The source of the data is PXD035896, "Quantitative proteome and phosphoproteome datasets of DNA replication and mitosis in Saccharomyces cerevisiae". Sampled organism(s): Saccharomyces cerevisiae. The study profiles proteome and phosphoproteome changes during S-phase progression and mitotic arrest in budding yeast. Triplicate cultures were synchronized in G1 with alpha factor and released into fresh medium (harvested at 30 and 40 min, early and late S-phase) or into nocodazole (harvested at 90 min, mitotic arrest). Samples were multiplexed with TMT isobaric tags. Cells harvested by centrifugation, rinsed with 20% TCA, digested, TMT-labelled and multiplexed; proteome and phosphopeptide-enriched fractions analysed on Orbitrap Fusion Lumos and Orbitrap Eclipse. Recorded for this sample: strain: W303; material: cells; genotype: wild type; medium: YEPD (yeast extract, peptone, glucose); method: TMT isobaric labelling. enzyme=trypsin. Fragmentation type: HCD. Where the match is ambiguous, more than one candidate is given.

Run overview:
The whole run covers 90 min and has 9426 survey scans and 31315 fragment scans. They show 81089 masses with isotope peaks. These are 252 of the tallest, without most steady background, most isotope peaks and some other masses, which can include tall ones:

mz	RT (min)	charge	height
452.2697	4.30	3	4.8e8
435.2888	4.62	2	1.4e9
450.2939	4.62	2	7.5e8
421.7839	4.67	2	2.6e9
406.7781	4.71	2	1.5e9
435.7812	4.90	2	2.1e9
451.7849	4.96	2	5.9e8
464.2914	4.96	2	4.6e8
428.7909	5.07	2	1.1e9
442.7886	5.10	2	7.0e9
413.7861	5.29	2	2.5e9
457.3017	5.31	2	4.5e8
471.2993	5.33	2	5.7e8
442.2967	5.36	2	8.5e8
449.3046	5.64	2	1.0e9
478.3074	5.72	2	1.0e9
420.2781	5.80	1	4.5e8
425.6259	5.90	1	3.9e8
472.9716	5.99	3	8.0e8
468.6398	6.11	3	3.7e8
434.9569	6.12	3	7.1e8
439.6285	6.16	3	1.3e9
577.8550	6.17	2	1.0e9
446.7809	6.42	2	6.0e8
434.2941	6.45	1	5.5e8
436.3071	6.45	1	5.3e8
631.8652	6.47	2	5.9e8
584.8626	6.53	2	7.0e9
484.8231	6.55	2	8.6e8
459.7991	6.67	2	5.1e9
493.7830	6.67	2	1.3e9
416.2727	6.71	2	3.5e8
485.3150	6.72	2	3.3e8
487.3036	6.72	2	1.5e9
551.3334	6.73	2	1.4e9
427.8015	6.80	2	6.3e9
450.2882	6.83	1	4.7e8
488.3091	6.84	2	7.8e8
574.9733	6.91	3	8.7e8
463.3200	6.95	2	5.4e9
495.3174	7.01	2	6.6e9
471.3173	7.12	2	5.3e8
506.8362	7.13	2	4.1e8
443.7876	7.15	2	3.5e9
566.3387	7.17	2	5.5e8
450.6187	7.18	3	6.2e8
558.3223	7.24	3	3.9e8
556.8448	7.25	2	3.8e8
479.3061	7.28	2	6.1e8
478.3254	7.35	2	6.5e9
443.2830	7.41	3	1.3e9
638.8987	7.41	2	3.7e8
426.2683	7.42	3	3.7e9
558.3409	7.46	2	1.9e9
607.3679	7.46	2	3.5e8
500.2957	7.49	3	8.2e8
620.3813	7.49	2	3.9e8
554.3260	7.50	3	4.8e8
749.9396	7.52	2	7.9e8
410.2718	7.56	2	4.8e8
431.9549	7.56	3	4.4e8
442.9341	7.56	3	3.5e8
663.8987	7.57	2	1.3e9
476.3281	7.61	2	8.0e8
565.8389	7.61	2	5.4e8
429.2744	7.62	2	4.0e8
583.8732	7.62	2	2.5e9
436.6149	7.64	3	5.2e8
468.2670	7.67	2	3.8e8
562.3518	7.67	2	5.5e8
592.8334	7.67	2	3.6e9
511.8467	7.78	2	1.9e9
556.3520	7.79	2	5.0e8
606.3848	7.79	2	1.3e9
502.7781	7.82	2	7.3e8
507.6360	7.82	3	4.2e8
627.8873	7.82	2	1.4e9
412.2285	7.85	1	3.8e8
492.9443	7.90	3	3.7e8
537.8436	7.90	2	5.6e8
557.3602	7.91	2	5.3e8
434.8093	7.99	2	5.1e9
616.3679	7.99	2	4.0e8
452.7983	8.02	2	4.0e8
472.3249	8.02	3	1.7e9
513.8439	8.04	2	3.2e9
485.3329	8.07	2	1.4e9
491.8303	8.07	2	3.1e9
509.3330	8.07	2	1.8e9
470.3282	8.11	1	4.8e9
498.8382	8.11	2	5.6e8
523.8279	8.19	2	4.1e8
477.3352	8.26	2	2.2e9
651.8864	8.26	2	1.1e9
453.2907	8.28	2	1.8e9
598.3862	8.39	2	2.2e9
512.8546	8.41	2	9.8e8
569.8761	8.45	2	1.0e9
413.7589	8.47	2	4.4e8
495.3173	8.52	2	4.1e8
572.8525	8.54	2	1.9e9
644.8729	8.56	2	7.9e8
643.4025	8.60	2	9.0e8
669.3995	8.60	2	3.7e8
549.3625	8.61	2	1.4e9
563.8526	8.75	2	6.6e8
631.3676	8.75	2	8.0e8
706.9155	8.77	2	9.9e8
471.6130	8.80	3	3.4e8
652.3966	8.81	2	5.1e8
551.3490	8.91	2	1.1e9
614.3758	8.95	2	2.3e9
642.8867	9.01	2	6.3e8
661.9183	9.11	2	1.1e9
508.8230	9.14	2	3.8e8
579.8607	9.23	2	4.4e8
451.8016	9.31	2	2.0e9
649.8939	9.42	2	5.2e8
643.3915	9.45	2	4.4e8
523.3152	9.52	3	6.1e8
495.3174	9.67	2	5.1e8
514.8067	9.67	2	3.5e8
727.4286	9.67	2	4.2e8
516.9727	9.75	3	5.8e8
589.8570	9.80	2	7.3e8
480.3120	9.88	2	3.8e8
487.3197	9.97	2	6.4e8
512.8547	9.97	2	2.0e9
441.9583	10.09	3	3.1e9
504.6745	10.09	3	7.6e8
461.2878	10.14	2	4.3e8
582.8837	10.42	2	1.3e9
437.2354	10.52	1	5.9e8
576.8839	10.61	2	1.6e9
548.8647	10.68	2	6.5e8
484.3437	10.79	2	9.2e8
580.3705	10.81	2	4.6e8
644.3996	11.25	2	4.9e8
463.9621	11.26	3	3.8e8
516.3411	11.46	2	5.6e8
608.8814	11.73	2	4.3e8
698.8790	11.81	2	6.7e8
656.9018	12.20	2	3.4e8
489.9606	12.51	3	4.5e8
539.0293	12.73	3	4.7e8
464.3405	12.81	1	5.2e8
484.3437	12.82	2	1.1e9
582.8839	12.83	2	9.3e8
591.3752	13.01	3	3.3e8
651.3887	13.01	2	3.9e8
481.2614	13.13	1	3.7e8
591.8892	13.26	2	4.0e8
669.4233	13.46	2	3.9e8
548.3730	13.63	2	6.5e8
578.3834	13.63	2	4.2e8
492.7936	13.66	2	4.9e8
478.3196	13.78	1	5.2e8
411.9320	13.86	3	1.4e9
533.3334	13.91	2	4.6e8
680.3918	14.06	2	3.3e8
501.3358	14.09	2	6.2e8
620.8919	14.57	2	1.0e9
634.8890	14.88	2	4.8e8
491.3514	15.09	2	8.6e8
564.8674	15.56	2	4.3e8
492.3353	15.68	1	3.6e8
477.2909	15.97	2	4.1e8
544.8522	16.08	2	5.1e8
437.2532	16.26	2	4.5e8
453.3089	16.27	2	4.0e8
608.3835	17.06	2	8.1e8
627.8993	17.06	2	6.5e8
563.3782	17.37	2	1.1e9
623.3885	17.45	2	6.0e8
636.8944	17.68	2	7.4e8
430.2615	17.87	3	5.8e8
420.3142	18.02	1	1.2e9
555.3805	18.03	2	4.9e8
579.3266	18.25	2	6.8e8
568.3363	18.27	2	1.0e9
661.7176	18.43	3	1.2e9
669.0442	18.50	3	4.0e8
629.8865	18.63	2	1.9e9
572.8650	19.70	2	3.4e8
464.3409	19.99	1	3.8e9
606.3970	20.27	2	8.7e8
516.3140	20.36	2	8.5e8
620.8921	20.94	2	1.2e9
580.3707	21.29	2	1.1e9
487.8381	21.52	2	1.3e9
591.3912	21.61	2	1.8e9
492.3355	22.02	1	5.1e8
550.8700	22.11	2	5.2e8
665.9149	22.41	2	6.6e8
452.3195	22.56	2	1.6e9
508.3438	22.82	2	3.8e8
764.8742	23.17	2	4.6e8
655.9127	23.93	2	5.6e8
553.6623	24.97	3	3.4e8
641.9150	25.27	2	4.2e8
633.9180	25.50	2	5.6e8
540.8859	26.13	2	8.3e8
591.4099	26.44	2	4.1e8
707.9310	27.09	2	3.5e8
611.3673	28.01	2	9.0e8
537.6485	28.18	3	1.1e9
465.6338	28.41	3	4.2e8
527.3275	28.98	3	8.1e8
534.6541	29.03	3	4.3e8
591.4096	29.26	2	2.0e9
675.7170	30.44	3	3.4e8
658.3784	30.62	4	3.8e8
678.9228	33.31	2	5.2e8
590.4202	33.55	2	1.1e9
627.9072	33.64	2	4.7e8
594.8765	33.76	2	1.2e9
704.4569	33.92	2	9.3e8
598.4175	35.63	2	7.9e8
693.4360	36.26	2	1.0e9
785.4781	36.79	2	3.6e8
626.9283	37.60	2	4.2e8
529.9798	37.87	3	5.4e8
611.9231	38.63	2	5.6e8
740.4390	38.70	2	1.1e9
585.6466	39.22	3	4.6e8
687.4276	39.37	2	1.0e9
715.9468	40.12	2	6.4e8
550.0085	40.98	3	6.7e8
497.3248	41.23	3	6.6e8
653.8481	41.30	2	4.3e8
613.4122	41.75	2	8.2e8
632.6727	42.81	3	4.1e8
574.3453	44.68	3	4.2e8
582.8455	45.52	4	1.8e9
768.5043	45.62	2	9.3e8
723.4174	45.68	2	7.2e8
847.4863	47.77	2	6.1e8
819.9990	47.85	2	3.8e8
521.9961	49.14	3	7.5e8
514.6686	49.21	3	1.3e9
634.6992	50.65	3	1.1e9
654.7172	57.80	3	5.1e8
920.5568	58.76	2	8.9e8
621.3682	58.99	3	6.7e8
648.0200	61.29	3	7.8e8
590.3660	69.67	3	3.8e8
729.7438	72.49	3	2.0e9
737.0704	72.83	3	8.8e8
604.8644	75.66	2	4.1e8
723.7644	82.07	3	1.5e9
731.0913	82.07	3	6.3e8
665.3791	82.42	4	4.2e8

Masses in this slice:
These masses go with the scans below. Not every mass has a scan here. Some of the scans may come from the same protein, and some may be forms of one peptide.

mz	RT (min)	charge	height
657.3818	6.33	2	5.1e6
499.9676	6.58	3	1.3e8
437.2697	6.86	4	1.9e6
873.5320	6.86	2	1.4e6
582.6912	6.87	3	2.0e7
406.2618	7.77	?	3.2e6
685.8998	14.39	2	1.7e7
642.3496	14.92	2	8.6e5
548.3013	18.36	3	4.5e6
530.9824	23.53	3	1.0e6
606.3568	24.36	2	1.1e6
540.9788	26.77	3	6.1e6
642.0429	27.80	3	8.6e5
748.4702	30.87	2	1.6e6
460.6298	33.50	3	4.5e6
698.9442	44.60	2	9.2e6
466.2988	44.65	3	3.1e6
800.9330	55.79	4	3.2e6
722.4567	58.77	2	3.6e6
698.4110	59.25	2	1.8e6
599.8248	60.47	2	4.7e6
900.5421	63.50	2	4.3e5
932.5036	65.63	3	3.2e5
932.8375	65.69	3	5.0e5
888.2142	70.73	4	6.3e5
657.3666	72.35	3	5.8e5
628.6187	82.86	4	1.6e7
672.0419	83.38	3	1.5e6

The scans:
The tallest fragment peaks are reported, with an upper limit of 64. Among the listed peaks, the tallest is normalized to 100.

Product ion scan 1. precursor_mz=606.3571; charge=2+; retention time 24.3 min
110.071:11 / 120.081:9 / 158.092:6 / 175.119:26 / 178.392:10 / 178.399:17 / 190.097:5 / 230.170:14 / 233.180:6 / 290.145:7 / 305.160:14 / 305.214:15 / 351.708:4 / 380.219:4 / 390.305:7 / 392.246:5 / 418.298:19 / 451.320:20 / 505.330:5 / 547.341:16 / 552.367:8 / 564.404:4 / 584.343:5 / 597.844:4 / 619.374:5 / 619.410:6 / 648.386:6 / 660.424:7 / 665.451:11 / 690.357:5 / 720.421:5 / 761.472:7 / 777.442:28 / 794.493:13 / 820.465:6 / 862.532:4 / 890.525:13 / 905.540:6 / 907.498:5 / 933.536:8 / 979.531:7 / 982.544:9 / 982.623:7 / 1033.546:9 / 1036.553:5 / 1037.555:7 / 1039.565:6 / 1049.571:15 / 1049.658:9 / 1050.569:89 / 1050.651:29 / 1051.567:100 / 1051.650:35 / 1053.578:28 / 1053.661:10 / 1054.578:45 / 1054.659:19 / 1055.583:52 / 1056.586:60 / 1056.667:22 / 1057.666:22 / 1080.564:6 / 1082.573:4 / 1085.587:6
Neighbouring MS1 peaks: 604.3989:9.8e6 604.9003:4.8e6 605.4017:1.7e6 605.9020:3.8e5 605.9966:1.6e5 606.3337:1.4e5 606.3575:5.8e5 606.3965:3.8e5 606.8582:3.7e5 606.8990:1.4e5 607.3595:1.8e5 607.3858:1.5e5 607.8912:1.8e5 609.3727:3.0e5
Candidate: [TMTpro]-SLNTGIFR (prob. 0.90)
Marked peaks:
  175.119 y_1
  820.465 y_7
  392.246 b_1
  505.330 b_2
  619.374 b_3
  720.421 b_4
  777.442 b_5
  890.525 b_6
  158.092 y_1-NH3
  305.160 y_2-NH3
  690.357 y_6-NH3
  862.532 a_6
  597.844 precursor-NH3++
  120.081 immonium F
  305.214 whole tag

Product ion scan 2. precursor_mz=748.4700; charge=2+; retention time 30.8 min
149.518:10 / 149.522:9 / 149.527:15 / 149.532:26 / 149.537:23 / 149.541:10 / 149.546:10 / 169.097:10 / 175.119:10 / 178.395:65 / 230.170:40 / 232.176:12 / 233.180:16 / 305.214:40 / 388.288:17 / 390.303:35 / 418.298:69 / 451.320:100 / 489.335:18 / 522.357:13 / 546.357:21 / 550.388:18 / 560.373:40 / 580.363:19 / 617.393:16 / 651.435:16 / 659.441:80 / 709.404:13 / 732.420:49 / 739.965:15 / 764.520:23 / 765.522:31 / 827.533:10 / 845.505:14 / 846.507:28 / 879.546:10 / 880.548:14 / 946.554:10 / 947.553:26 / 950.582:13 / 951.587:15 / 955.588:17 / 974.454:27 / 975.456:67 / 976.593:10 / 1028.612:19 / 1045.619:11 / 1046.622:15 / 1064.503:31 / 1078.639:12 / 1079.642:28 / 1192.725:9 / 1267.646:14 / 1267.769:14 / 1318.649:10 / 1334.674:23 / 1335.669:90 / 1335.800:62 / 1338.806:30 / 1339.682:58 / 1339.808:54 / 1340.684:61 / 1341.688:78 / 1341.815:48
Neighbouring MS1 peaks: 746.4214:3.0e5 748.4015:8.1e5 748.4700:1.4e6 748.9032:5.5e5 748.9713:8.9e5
Candidate: [TMTpro]-IQADLTVK[TMTpro] (prob. 0.99)
Marked peaks:
  451.320 y_1
  550.388 y_2
  651.435 y_3
  764.520 y_4
  879.546 y_5
  950.582 y_6
  1078.639 y_7
  418.298 b_1
  546.357 b_2
  617.393 b_3
  732.420 b_4
  845.505 b_5
  946.554 b_6
  1045.619 b_7
  390.303 a_1
  305.214 whole tag
  951.587 y_6 iso1

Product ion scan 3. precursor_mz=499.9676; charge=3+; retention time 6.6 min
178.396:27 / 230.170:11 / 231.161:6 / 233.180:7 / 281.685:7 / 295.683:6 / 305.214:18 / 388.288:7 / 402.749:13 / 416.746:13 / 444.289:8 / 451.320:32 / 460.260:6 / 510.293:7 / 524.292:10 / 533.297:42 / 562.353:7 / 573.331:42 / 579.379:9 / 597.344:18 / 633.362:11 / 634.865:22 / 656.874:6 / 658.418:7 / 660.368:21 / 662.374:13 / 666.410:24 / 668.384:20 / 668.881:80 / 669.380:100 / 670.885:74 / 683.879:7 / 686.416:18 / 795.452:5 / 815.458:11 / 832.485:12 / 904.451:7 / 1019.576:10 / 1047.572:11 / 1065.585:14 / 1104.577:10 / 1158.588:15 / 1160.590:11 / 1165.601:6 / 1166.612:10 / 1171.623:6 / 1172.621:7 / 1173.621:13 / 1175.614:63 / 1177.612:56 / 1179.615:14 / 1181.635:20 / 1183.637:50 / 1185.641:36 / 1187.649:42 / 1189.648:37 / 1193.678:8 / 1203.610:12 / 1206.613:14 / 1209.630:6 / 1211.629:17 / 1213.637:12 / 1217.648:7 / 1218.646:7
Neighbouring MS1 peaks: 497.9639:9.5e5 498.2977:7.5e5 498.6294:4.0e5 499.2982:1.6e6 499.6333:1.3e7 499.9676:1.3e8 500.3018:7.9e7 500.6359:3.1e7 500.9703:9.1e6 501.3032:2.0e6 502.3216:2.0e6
Candidate: [TMTpro]-RELESQK[TMTpro] (prob. 0.99)
Marked peaks:
  451.320 y_1
  579.379 y_2
  666.410 y_3
  795.452 y_4
  231.161 b_1++
  295.683 b_2++
  832.485 b_4
  416.746 b_4++
  460.260 b_5++
  1047.572 b_6
  524.292 b_6++
  1019.576 y_6-H2O
  510.293 y_6-H2O++
  573.331 b_2-NH3
  686.416 b_3-NH3
  815.458 b_4-NH3
  305.214 whole tag

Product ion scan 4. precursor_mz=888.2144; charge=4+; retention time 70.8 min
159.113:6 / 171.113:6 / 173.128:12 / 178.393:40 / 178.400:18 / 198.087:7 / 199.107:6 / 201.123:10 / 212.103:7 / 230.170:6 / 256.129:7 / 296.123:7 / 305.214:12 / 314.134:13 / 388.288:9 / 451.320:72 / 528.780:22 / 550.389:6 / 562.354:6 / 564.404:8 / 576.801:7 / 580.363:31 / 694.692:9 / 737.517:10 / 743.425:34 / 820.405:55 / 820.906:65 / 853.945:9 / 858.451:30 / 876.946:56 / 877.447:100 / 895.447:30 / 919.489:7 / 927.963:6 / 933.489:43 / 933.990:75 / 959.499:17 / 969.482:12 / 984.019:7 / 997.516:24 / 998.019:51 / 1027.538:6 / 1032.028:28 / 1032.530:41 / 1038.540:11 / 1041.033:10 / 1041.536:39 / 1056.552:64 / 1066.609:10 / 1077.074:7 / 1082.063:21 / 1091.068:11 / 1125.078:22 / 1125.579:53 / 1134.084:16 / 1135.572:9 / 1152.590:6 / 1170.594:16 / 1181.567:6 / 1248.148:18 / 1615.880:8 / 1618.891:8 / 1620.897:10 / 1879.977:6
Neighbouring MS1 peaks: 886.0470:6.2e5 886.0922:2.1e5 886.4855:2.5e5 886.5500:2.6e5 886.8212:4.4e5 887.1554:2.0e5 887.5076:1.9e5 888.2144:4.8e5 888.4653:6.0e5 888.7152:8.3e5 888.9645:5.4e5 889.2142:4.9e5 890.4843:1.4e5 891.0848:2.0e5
Candidate: [TMTpro]-FQAEDTRPQFDLLQSVSINPTDYEK[TMTpro] (prob. 0.99)
Marked peaks:
  451.320 y_1
  580.363 y_2
  743.425 y_3
  858.451 y_4
  959.499 y_5
  1056.552 y_6
  528.780 y_6++
  1170.594 y_7
  895.447 b_5
  1152.590 b_7
  576.801 b_7++
  820.405 b_11++
  876.946 b_12++
  933.489 b_13++
  997.516 b_14++
  1041.033 b_15++
  1134.084 b_17++
  562.354 y_2-H2O
  1038.540 y_6-H2O
  1135.572 b_7-NH3
  1032.028 b_15-H2O++
  1032.530 b_15-NH3++
  1082.063 b_16-NH3++
  1125.078 b_17-H2O++
  1125.579 b_17-NH3++
  171.113 int. PT-CO
  173.128 int. SI-CO
  199.107 int. PT
  201.123 int. SI
  212.103 int. NP
  296.123 int. PTD-H2O
  314.134 int. PTD
  305.214 whole tag
  820.906 b_11++ iso1
  877.447 b_12++ iso1
  933.990 b_13++ iso1
  998.019 b_14++ iso1

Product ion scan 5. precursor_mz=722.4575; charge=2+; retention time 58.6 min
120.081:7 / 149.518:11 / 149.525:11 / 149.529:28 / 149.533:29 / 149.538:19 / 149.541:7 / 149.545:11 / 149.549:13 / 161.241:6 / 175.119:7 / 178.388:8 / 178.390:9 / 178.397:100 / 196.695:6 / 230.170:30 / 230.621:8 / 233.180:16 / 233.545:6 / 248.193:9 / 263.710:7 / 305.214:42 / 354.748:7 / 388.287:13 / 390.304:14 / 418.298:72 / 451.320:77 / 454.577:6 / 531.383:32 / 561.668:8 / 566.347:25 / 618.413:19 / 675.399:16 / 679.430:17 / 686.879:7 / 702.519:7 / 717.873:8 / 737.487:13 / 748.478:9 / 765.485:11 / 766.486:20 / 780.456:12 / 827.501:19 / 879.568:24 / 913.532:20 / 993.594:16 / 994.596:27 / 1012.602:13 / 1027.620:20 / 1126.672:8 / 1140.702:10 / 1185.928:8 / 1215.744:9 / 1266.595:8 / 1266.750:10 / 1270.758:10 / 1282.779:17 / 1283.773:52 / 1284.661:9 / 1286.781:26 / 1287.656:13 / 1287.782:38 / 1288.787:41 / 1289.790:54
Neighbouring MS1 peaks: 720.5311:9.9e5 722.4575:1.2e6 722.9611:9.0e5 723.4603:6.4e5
Candidate: [TMTpro]-LISFIDK[TMTpro] (prob. 0.50); alternatively [TMTpro]-ILSFIDK[TMTpro] (prob. 0.50)
Marked peaks, assuming the first:
  451.320 y_1
  566.347 y_2
  679.430 y_3
  913.532 y_5
  418.298 b_1
  531.383 b_2
  618.413 b_3
  765.485 b_4
  993.594 b_6
  390.304 a_1
  737.487 a_4
  120.081 immonium F
  305.214 whole tag

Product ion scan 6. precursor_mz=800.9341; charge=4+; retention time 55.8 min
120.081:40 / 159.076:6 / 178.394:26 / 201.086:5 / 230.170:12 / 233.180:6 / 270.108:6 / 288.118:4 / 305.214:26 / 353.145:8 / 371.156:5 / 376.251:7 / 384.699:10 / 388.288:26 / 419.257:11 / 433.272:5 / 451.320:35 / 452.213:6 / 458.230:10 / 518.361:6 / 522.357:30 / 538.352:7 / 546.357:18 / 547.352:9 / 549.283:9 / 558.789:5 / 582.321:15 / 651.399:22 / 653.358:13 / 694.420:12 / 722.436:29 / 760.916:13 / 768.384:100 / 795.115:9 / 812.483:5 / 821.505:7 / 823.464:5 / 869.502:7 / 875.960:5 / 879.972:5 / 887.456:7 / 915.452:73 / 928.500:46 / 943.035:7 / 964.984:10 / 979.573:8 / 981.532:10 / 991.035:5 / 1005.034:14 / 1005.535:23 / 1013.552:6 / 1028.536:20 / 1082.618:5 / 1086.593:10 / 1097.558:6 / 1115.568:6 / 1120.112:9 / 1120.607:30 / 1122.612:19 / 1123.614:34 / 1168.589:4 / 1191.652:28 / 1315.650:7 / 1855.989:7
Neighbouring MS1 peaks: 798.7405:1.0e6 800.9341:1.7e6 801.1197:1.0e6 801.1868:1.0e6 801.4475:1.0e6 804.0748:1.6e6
Candidate: [TMTpro]-NYADFISAEFNK[TMTpro]PDGTVAEAK[TMTpro] at M+1 (prob. 0.99)
Marked peaks:
  451.320 y_1
  522.357 y_2
  651.399 y_3
  722.436 y_4
  821.505 y_5
  979.573 y_7
  1191.652 y_9
  812.483 y_10++
  869.502 y_11++
  943.035 y_12++
  1086.593 y_15++
  419.257 b_1
  582.321 b_2
  653.358 b_3
  768.384 b_4
  915.452 b_5
  1028.536 b_6
  1115.568 b_7
  1315.650 b_9
  1005.034 b_12++
  1097.558 b_7-H2O
  1168.589 b_8-H2O
  887.456 a_5
  159.076 int. SA
  201.086 int. AE
  270.108 int. PDG
  288.118 int. SAE
  371.156 int. PDGT
  547.352 int. NK[TMTpro]
  694.420 int. FNK[TMTpro]
  823.464 int. EFNK[TMTpro]
  120.081 immonium F
  305.214 whole tag
  1005.535 b_12++ iso1

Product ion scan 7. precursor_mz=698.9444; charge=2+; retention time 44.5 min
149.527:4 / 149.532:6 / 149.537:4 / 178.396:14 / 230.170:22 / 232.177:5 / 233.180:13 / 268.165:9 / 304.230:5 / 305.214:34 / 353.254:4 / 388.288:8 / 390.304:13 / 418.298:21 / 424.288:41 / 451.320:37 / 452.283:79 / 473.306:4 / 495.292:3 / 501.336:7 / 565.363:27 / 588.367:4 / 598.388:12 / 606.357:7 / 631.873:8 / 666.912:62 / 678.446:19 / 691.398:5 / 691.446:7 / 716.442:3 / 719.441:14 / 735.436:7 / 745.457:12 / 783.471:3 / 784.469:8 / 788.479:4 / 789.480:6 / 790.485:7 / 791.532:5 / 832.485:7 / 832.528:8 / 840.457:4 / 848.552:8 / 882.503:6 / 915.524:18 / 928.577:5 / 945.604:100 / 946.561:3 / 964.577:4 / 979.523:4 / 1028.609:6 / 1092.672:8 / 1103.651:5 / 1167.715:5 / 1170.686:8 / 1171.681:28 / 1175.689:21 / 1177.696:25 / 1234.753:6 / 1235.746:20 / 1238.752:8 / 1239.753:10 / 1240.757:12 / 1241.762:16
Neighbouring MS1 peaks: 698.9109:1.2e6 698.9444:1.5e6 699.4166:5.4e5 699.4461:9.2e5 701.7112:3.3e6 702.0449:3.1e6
Candidate: [TMTpro]-FPGLLNK[TMTpro] (prob. 0.90)
Marked peaks:
  451.320 y_1
  565.363 y_2
  678.446 y_3
  791.532 y_4
  848.552 y_5
  945.604 y_6
  473.306 y_6++
  452.283 b_1
  606.357 b_3
  719.441 b_4
  832.528 b_5
  946.561 b_6
  928.577 y_6-NH3
  424.288 a_1
  691.446 a_4
  268.165 int. PGL
  495.292 int. PGLLN
  305.214 whole tag

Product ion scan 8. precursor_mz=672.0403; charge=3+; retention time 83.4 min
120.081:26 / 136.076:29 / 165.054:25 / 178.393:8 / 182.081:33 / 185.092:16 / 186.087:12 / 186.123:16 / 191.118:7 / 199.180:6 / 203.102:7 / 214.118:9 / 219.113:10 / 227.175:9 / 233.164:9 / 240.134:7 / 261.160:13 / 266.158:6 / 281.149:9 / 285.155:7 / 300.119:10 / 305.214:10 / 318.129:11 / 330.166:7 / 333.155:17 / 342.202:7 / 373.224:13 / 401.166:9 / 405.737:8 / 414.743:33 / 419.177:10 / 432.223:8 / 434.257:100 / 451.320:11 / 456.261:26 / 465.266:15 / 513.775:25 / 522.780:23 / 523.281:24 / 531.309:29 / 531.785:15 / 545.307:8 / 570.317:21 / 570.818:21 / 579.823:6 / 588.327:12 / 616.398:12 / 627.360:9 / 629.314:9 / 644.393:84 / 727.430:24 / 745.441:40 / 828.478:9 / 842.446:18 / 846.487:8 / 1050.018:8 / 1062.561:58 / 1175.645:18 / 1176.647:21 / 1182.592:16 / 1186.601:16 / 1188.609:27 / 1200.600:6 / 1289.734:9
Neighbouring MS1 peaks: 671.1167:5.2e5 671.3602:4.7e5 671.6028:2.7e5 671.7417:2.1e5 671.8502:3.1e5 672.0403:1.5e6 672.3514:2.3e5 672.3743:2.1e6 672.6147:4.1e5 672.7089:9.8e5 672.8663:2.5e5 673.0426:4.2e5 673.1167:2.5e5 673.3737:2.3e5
Candidate: [TMTpro]-EPLTTTDLILFANVY (prob. 0.99)
Marked peaks:
  182.081 y_1
  281.149 y_2
  434.257 b_1
  531.309 b_2
  644.393 b_3
  745.441 b_4
  846.487 b_5
  1062.561 b_7
  1175.645 b_8
  727.430 b_4-H2O
  828.478 b_5-H2O
  616.398 a_3
  185.092 int. TT-H2O
  186.087 int. AN
  186.123 int. NV-CO
  191.118 int. FA-CO
  199.180 int. LI-CO
  203.102 int. TT
  214.118 int. NV
  219.113 int. FA
  227.175 int. LI
  233.164 int. LF-CO
  261.160 int. LF
  285.155 int. ANV
  300.119 int. TTD-H2O
  318.129 int. TTD
  330.166 int. TDL
  333.155 int. FAN
  342.202 int. DLI
  419.177 int. TTTD
  432.223 int. FANV
  629.314 int. PLTTTD
  120.081 immonium F
  136.076 immonium Y
  305.214 whole tag
  1176.647 b_8 iso1

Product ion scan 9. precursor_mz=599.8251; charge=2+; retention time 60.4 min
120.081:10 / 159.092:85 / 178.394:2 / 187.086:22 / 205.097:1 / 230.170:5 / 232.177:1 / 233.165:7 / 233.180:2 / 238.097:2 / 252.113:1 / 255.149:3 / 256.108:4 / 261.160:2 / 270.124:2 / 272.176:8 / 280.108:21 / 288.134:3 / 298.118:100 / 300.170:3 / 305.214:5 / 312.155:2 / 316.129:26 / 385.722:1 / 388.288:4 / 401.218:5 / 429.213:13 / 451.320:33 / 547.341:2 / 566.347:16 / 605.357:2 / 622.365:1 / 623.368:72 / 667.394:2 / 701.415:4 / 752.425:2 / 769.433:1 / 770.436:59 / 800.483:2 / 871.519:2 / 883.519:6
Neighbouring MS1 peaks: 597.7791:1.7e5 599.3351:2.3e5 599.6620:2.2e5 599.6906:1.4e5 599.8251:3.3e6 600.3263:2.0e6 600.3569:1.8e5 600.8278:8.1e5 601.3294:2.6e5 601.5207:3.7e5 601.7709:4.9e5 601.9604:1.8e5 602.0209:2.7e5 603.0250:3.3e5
Candidate: [Acetyl]-SWLFGDK[TMTpro] (prob. 0.99)
Marked peaks:
  451.320 y_1
  566.347 y_2
  623.368 y_3
  770.436 y_4
  385.722 y_4++
  883.519 y_5
  316.129 b_2
  429.213 b_3
  605.357 y_3-H2O
  752.425 y_4-H2O
  298.118 b_2-H2O
  288.134 a_2
  401.218 a_3
  205.097 int. FG
  233.165 int. LF-CO
  261.160 int. LF
  272.176 int. WL-CO
  300.170 int. WL
  120.081 immonium F
  159.092 immonium W
  305.214 whole tag

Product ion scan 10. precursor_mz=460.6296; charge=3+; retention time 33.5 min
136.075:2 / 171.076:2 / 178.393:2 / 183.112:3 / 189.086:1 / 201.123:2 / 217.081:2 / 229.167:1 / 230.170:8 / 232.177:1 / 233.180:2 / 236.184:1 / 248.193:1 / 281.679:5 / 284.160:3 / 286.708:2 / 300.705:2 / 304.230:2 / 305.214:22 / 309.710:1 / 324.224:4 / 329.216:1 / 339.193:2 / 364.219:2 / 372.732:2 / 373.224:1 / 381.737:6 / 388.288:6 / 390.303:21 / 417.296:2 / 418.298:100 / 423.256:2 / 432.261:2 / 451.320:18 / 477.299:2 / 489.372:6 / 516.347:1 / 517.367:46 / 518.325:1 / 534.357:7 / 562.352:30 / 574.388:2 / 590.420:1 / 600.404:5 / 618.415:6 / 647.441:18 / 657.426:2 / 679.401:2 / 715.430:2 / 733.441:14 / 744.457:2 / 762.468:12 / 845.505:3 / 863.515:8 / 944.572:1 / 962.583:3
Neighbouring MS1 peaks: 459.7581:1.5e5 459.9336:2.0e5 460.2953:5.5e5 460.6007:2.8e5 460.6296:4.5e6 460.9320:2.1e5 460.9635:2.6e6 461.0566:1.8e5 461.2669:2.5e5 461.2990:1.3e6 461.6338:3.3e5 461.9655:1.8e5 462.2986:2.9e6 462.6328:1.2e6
Candidate: none found

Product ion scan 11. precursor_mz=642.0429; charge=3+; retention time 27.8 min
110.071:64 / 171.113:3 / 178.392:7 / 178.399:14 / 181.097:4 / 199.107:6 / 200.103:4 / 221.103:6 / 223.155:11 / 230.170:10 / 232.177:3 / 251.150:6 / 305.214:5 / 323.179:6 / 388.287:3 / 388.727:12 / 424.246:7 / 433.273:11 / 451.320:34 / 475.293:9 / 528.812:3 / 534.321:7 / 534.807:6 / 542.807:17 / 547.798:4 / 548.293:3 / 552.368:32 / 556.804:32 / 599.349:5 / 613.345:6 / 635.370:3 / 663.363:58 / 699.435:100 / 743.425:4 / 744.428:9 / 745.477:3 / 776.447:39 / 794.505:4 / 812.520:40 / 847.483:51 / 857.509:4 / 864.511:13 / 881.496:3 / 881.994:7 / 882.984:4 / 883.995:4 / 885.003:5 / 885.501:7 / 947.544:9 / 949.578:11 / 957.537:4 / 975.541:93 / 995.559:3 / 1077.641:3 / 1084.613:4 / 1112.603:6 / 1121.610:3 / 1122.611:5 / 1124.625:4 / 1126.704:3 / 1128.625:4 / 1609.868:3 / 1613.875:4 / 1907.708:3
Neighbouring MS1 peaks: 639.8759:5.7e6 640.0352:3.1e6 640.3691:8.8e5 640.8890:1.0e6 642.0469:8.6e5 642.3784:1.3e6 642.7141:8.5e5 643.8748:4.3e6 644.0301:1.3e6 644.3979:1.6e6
Candidate: [TMTpro]-QTEIAQHIFTK[TMTpro] (prob. 0.99)
Marked peaks:
  451.320 y_1
  552.368 y_2
  699.435 y_3
  812.520 y_4
  949.578 y_5
  475.293 y_5++
  1077.641 y_6
  433.273 b_1
  534.321 b_2
  663.363 b_3
  776.447 b_4
  847.483 b_5
  975.541 b_6
  1112.603 b_7
  556.804 b_7++
  613.345 b_8++
  794.505 y_4-H2O
  957.537 b_6-H2O
  547.798 b_7-H2O++
  548.293 b_7-NH3++
  635.370 a_3
  947.544 a_6
  1084.613 a_7
  200.103 int. AQ
  223.155 int. HI-CO
  251.150 int. HI
  110.071 immonium H
  305.214 whole tag

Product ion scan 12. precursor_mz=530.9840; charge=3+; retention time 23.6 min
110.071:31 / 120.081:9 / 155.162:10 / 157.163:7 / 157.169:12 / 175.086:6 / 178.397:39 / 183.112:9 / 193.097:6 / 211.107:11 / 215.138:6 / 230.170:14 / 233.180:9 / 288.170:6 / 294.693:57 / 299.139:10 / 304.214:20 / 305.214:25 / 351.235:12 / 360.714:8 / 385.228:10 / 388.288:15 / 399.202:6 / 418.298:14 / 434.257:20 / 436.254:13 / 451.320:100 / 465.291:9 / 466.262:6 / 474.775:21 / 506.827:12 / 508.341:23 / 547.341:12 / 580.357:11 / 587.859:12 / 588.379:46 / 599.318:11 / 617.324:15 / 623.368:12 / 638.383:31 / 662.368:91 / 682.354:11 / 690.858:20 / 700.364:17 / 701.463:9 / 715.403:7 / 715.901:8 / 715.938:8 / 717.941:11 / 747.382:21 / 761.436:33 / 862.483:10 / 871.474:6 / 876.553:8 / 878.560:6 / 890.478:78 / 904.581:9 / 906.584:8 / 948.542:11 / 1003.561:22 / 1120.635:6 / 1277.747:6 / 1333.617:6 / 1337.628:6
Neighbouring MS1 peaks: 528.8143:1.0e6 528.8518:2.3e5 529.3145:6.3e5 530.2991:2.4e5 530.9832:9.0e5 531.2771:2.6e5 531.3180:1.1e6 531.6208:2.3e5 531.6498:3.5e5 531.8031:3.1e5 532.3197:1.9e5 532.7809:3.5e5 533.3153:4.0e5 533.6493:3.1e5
Candidate: [TMTpro]-EIDVELHK[TMTpro] (prob. 0.99)
Marked peaks:
  451.320 y_1
  588.379 y_2
  294.693 y_2++
  701.463 y_3
  351.235 y_3++
  465.291 y_5++
  434.257 b_1
  547.341 b_2
  662.368 b_3
  761.436 b_4
  890.478 b_5
  1003.561 b_6
  862.483 a_5
  110.071 immonium H
  305.214 whole tag

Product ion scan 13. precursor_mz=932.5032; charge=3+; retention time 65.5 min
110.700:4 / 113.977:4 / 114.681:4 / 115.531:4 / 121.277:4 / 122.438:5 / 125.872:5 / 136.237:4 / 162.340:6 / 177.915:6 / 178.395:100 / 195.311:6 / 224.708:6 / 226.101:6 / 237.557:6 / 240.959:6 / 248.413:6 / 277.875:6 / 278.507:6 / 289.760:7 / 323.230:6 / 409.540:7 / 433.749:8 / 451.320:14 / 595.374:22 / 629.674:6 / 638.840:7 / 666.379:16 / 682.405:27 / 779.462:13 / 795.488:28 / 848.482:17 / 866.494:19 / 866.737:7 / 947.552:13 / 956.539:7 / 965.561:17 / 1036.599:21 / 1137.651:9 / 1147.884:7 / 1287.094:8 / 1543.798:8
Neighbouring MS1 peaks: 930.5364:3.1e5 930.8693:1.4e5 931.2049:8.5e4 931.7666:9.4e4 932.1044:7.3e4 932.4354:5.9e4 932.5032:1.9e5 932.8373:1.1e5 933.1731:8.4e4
Candidate: [TMTpro]-DFVLSVATTQNDEYILSGSK[TMTpro] (prob. 0.99)
Marked peaks:
  451.320 y_1
  595.374 y_3
  682.405 y_4
  795.488 y_5
  666.379 b_3
  779.462 b_4
  866.494 b_5
  965.561 b_6
  1036.599 b_7
  1137.651 b_8
  848.482 b_5-H2O
  947.552 b_6-H2O

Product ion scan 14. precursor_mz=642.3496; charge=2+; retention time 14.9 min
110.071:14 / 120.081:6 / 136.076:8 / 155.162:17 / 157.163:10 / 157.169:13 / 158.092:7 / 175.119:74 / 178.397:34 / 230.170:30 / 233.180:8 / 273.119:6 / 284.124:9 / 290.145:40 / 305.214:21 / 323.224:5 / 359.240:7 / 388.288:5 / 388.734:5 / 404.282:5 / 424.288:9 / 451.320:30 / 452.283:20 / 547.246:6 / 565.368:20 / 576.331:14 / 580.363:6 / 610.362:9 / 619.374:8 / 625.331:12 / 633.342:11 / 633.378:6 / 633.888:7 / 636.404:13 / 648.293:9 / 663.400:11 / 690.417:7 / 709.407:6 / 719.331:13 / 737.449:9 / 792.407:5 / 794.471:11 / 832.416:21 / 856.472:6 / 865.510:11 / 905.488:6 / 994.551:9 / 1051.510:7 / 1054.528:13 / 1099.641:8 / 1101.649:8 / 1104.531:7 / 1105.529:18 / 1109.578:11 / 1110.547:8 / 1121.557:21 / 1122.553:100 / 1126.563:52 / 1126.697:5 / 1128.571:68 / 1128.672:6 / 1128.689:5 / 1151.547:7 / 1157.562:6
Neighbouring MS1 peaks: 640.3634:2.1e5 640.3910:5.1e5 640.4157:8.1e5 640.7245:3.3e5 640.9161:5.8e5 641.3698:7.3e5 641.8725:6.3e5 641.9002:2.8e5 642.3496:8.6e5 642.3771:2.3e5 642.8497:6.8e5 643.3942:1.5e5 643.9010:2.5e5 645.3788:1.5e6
Candidate: [TMTpro]-FLATGAEDR (prob. 0.99)
Marked peaks:
  175.119 y_1
  290.145 y_2
  547.246 y_5
  648.293 y_6
  719.331 y_7
  832.416 y_8
  452.283 b_1
  565.368 b_2
  636.404 b_3
  737.449 b_4
  794.471 b_5
  865.510 b_6
  994.551 b_7
  1109.578 b_8
  158.092 y_1-NH3
  273.119 y_2-NH3
  424.288 a_1
  633.342 precursor-H2O++
  120.081 immonium F
  305.214 whole tag

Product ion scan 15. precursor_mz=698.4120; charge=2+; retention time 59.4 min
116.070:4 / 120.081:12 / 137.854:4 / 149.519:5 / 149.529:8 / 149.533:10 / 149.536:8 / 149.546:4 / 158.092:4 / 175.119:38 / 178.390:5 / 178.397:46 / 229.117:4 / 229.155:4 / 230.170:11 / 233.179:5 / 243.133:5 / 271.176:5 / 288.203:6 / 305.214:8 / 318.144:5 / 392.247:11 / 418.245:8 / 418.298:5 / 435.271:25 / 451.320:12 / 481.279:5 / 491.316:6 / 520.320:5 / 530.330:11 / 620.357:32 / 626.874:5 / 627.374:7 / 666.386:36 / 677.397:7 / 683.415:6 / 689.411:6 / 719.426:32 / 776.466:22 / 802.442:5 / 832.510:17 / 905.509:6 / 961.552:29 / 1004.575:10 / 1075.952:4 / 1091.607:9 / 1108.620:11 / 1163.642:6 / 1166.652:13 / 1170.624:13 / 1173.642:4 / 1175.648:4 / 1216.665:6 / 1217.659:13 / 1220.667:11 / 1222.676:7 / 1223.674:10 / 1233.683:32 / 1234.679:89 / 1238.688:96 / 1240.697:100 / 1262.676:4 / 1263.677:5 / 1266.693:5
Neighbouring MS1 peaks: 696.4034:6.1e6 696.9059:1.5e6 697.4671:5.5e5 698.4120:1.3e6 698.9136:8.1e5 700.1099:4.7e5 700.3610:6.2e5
Candidate: [TMTpro]-SVEVLEFLR (prob. 0.99)
Marked peaks:
  175.119 y_1
  288.203 y_2
  435.271 y_3
  677.397 y_5
  776.466 y_6
  905.509 y_7
  1004.575 y_8
  392.247 b_1
  491.316 b_2
  620.357 b_3
  719.426 b_4
  832.510 b_5
  961.552 b_6
  1108.620 b_7
  158.092 y_1-NH3
  271.176 y_2-NH3
  418.245 y_3-NH3
  689.411 precursor-H2O++
  120.081 immonium F
  305.214 whole tag

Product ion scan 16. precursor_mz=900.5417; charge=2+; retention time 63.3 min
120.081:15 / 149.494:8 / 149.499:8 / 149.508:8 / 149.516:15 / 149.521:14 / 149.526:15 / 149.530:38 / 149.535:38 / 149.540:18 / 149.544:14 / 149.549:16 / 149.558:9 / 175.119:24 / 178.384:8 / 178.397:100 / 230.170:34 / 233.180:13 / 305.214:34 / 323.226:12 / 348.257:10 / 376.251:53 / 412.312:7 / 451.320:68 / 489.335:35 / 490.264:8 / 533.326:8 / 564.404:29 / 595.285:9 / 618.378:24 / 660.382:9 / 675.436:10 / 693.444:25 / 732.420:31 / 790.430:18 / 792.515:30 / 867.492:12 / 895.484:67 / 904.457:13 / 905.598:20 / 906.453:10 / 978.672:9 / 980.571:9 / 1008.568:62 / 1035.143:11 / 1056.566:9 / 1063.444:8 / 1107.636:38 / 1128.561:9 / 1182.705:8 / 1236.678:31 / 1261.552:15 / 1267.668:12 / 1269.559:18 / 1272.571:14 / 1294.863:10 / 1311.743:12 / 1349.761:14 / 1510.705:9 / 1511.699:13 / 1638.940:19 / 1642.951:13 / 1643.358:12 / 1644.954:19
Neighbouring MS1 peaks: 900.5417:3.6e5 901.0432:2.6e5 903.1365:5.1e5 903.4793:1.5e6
Candidate: [TMTpro]-AIENYLVELK[TMTpro] (prob. 0.99)
Marked peaks:
  451.320 y_1
  564.404 y_2
  693.444 y_3
  792.515 y_4
  905.598 y_5
  1182.705 y_7
  1311.743 y_8
  376.251 b_1
  489.335 b_2
  618.378 b_3
  732.420 b_4
  895.484 b_5
  1008.568 b_6
  1107.636 b_7
  1236.678 b_8
  1349.761 b_9
  675.436 y_3-H2O
  348.257 a_1
  867.492 a_5
  980.571 a_6
  490.264 int. NYLV
  305.214 whole tag

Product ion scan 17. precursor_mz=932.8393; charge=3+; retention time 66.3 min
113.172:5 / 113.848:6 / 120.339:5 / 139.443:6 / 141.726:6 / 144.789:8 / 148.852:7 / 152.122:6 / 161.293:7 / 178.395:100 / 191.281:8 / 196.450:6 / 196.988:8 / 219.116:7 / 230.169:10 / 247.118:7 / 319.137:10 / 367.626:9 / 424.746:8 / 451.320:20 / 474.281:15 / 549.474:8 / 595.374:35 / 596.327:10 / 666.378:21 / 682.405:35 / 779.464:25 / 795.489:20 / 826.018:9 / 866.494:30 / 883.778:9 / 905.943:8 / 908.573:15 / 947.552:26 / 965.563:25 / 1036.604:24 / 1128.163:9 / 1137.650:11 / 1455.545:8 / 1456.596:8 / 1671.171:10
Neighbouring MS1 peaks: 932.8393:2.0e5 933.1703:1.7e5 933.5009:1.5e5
Candidate: [TMTpro]-DFVLSVATTQNDEYILSGSK[TMTpro] at M+1 (prob. 0.98)
Marked peaks:
  451.320 y_1
  595.374 y_3
  682.405 y_4
  795.489 y_5
  908.573 y_6
  666.378 b_3
  779.464 b_4
  866.494 b_5
  965.563 b_6
  1036.604 b_7
  1137.650 b_8
  947.552 b_6-H2O

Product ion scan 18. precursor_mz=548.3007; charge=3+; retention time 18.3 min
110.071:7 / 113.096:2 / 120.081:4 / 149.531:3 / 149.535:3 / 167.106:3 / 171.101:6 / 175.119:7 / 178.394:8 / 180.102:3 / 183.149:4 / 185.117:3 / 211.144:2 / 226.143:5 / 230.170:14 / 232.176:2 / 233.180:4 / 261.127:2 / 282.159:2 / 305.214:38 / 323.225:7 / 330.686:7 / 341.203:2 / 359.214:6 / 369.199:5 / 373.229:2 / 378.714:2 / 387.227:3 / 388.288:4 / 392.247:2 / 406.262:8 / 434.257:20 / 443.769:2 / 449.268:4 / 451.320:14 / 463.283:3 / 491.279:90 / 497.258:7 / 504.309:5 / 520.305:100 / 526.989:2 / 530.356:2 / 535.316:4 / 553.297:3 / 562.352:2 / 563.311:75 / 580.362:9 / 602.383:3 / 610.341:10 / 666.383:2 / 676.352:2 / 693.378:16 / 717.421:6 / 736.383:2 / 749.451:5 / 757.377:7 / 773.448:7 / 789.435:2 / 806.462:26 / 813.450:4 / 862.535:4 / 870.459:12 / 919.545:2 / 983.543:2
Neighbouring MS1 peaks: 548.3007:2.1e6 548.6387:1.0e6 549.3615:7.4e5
Candidate: [TMTpro]-SGNPLLM[Oxidation]LQGHR (prob. 0.90)
Marked peaks:
  175.119 y_1
  369.199 y_3
  497.258 y_4
  610.341 y_5
  757.377 y_6
  870.459 y_7
  983.543 y_8
  392.247 b_1
  449.268 b_2
  563.311 b_3
  773.448 b_5
  693.378 y_6-CH4SO
  806.462 y_7-CH4SO
  919.545 y_8-CH4SO
  535.316 a_3
  110.071 immonium H
  305.214 whole tag

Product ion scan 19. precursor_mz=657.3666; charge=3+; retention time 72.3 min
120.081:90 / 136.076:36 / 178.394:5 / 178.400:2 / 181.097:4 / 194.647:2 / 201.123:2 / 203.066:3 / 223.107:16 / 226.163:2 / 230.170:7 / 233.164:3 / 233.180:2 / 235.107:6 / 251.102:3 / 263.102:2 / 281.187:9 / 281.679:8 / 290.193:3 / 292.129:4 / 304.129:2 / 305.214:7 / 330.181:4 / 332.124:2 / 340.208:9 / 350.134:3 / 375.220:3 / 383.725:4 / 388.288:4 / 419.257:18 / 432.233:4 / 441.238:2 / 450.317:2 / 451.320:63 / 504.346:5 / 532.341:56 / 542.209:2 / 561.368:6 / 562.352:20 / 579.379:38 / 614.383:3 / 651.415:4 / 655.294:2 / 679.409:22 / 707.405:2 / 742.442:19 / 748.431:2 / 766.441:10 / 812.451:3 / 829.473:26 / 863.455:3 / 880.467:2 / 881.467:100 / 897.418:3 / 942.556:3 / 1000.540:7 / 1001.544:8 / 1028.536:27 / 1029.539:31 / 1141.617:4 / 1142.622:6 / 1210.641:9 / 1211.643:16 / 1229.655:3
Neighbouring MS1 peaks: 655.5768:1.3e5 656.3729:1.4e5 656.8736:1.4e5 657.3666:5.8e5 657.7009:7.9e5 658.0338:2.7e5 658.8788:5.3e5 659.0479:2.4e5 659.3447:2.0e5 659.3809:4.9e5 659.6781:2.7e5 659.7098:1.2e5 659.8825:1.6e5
Candidate: [TMTpro]-NLFSDFLSYQK[TMTpro] (prob. 0.99)
Marked peaks:
  451.320 y_1
  226.163 y_1++
  579.379 y_2
  290.193 y_2++
  742.442 y_3
  829.473 y_4
  942.556 y_5
  419.257 b_1
  532.341 b_2
  679.409 b_3
  766.441 b_4
  881.467 b_5
  1028.536 b_6
  1141.617 b_7
  561.368 y_2-H2O
  562.352 y_2-NH3
  281.679 y_2-NH3++
  812.451 y_4-NH3
  748.431 b_4-H2O
  863.455 b_5-H2O
  1210.641 b_8-H2O
  504.346 a_2
  651.415 a_3
  1000.540 a_6
  201.123 int. LS
  203.066 int. SD
  223.107 int. SY-CO
  235.107 int. FS
  251.102 int. SY
  263.102 int. DF
  292.129 int. YQ
  332.124 int. FSD-H2O
  350.134 int. FSD
  120.081 immonium F
  136.076 immonium Y
  305.214 whole tag
  1001.544 a_6 iso1
  1029.539 b_6 iso1

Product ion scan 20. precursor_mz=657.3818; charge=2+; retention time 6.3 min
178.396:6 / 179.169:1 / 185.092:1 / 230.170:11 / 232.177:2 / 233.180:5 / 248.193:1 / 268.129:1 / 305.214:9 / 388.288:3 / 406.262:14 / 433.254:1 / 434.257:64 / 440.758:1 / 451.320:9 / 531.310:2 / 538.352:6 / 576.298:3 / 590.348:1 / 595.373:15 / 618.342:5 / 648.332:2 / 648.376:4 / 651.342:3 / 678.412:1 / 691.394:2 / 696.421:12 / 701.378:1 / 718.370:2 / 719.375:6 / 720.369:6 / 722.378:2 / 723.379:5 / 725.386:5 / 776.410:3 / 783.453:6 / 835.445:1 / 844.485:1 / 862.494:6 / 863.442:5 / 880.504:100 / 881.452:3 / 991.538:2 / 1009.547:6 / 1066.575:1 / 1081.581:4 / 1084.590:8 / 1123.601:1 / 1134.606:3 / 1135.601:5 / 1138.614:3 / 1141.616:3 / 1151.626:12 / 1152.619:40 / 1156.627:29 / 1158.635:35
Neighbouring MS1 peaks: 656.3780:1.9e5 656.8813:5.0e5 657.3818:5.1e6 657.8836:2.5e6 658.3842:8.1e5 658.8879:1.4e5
Candidate: [TMTpro]-EPSTGSK[TMTpro] (prob. 0.99)
Marked peaks:
  451.320 y_1
  538.352 y_2
  595.373 y_3
  696.421 y_4
  783.453 y_5
  880.504 y_6
  440.758 y_6++
  434.257 b_1
  531.310 b_2
  618.342 b_3
  776.410 b_5
  863.442 b_6
  678.412 y_4-H2O
  862.494 y_6-H2O
  701.378 b_4-H2O
  406.262 a_1
  590.348 a_3
  835.445 a_6
  648.376 precursor-H2O++
  185.092 int. PS
  305.214 whole tag

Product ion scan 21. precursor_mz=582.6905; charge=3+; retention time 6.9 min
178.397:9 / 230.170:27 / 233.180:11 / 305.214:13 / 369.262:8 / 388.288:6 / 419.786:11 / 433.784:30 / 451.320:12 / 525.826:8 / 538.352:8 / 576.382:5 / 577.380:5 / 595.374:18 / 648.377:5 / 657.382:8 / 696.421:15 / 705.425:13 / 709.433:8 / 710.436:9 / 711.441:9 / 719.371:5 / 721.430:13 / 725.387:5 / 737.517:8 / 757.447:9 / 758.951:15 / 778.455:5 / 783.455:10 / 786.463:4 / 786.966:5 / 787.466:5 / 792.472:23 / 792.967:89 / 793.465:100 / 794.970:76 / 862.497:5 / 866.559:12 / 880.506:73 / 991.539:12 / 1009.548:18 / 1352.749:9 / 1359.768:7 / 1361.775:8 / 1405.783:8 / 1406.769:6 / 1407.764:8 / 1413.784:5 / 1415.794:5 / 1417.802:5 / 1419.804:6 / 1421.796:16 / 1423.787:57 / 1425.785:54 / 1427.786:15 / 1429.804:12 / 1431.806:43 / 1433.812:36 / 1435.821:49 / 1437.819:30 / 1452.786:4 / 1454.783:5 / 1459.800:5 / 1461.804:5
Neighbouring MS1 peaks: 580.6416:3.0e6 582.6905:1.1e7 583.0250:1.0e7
Relative to scan 20, this peptide measures about 432.30 Da heavier. The peaks in common include that scan's y_1, y_2, y_3, y_4, y_5 and y_6. Shifted by that mass: that scan's b_1 to 866.559 (b_2 here).
Candidate: [TMTpro]-K[TMTpro]EPSTGSK[TMTpro] (prob. 0.99)
Marked peaks:
  451.320 y_1
  538.352 y_2
  595.374 y_3
  696.421 y_4
  783.455 y_5
  880.506 y_6
  1009.548 y_7
  737.517 b_1
  369.262 b_1++
  866.559 b_2
  433.784 b_2++
  525.826 b_4++
  648.377 b_7++
  862.497 y_6-H2O
  991.539 y_7-H2O
  305.214 whole tag

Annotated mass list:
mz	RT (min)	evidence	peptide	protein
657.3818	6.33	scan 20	[TMTpro]-EPSTGSK[TMTpro]	CHZ1
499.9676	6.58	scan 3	[TMTpro]-RELESQK[TMTpro]	CHZ1
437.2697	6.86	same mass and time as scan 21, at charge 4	[TMTpro]-K[TMTpro]EPSTGSK[TMTpro]	CHZ1
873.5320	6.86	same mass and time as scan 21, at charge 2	[TMTpro]-K[TMTpro]EPSTGSK[TMTpro]	CHZ1
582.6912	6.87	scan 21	[TMTpro]-K[TMTpro]EPSTGSK[TMTpro]	CHZ1
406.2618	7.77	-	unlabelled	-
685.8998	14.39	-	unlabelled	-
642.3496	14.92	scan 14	[TMTpro]-FLATGAEDR	TUP1
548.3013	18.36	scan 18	[TMTpro]-SGNPLLM[Oxidation]LQGHR	TUP1
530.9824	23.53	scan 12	[TMTpro]-EIDVELHK[TMTpro]	TUP1
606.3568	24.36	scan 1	[TMTpro]-SLNTGIFR	PAF1
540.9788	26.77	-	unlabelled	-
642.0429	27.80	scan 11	[TMTpro]-QTEIAQHIFTK[TMTpro]	MES1
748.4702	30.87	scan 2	[TMTpro]-IQADLTVK[TMTpro]	MES1
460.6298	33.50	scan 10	unlabelled	-
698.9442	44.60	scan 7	[TMTpro]-FPGLLNK[TMTpro]	PAF1
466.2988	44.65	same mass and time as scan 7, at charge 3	[TMTpro]-FPGLLNK[TMTpro]	PAF1
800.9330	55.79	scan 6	[TMTpro]-NYADFISAEFNK[TMTpro]PDGTVAEAK[TMTpro] at M+1	MSC6
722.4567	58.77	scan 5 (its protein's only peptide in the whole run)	[TMTpro]-LISFIDK[TMTpro] (I or L uncertain)	HBS1 (or a close relative) (rests on one peptide)
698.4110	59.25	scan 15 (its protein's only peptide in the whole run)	[TMTpro]-SVEVLEFLR	APL5 (rests on one peptide)
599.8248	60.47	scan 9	[Acetyl]-SWLFGDK[TMTpro]	TIM23
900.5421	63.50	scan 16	[TMTpro]-AIENYLVELK[TMTpro]	MES1
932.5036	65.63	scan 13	[TMTpro]-DFVLSVATTQNDEYILSGSK[TMTpro]	TUP1
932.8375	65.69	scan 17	[TMTpro]-DFVLSVATTQNDEYILSGSK[TMTpro] at M+1	TUP1
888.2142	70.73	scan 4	[TMTpro]-FQAEDTRPQFDLLQSVSINPTDYEK[TMTpro]	MSC6
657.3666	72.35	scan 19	[TMTpro]-NLFSDFLSYQK[TMTpro]	MSC6
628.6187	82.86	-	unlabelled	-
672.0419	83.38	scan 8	[TMTpro]-EPLTTTDLILFANVY	MES1

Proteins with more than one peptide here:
- Scans 1 and 7: 2 peptides of RNA polymerase II-associated protein 1 (PAF1, P38351). These scans cover residues 71-77 and 216-223 of its 445 residues.
- Scans 2, 8, 11 and 16: 4 peptides of Methionine--tRNA ligase, cytoplasmic (MES1, P00958). These scans cover residues 108-132, 176-183 and 294-304 of its 751 residues.
- Scans 3, 20 and 21: 3 peptides of Histone H2A.Z-specific chaperone CHZ1 (CHZ1, P40019). These scans cover residues 9-15 and 124-131 of its 153 residues.
- Scans 4, 6 and 19: 3 peptides of Meiotic sister-chromatid recombination protein 6, mitochondrial (MSC6, Q08818). These scans cover residues 490-514 and 547-578 of its 692 residues.
- Scans 12, 13, 14, 17 and 18: 4 peptides of General transcriptional corepressor TUP1 (TUP1, P16649). These scans cover residues 332-339, 457-465, 631-650 and 661-672 of its 713 residues.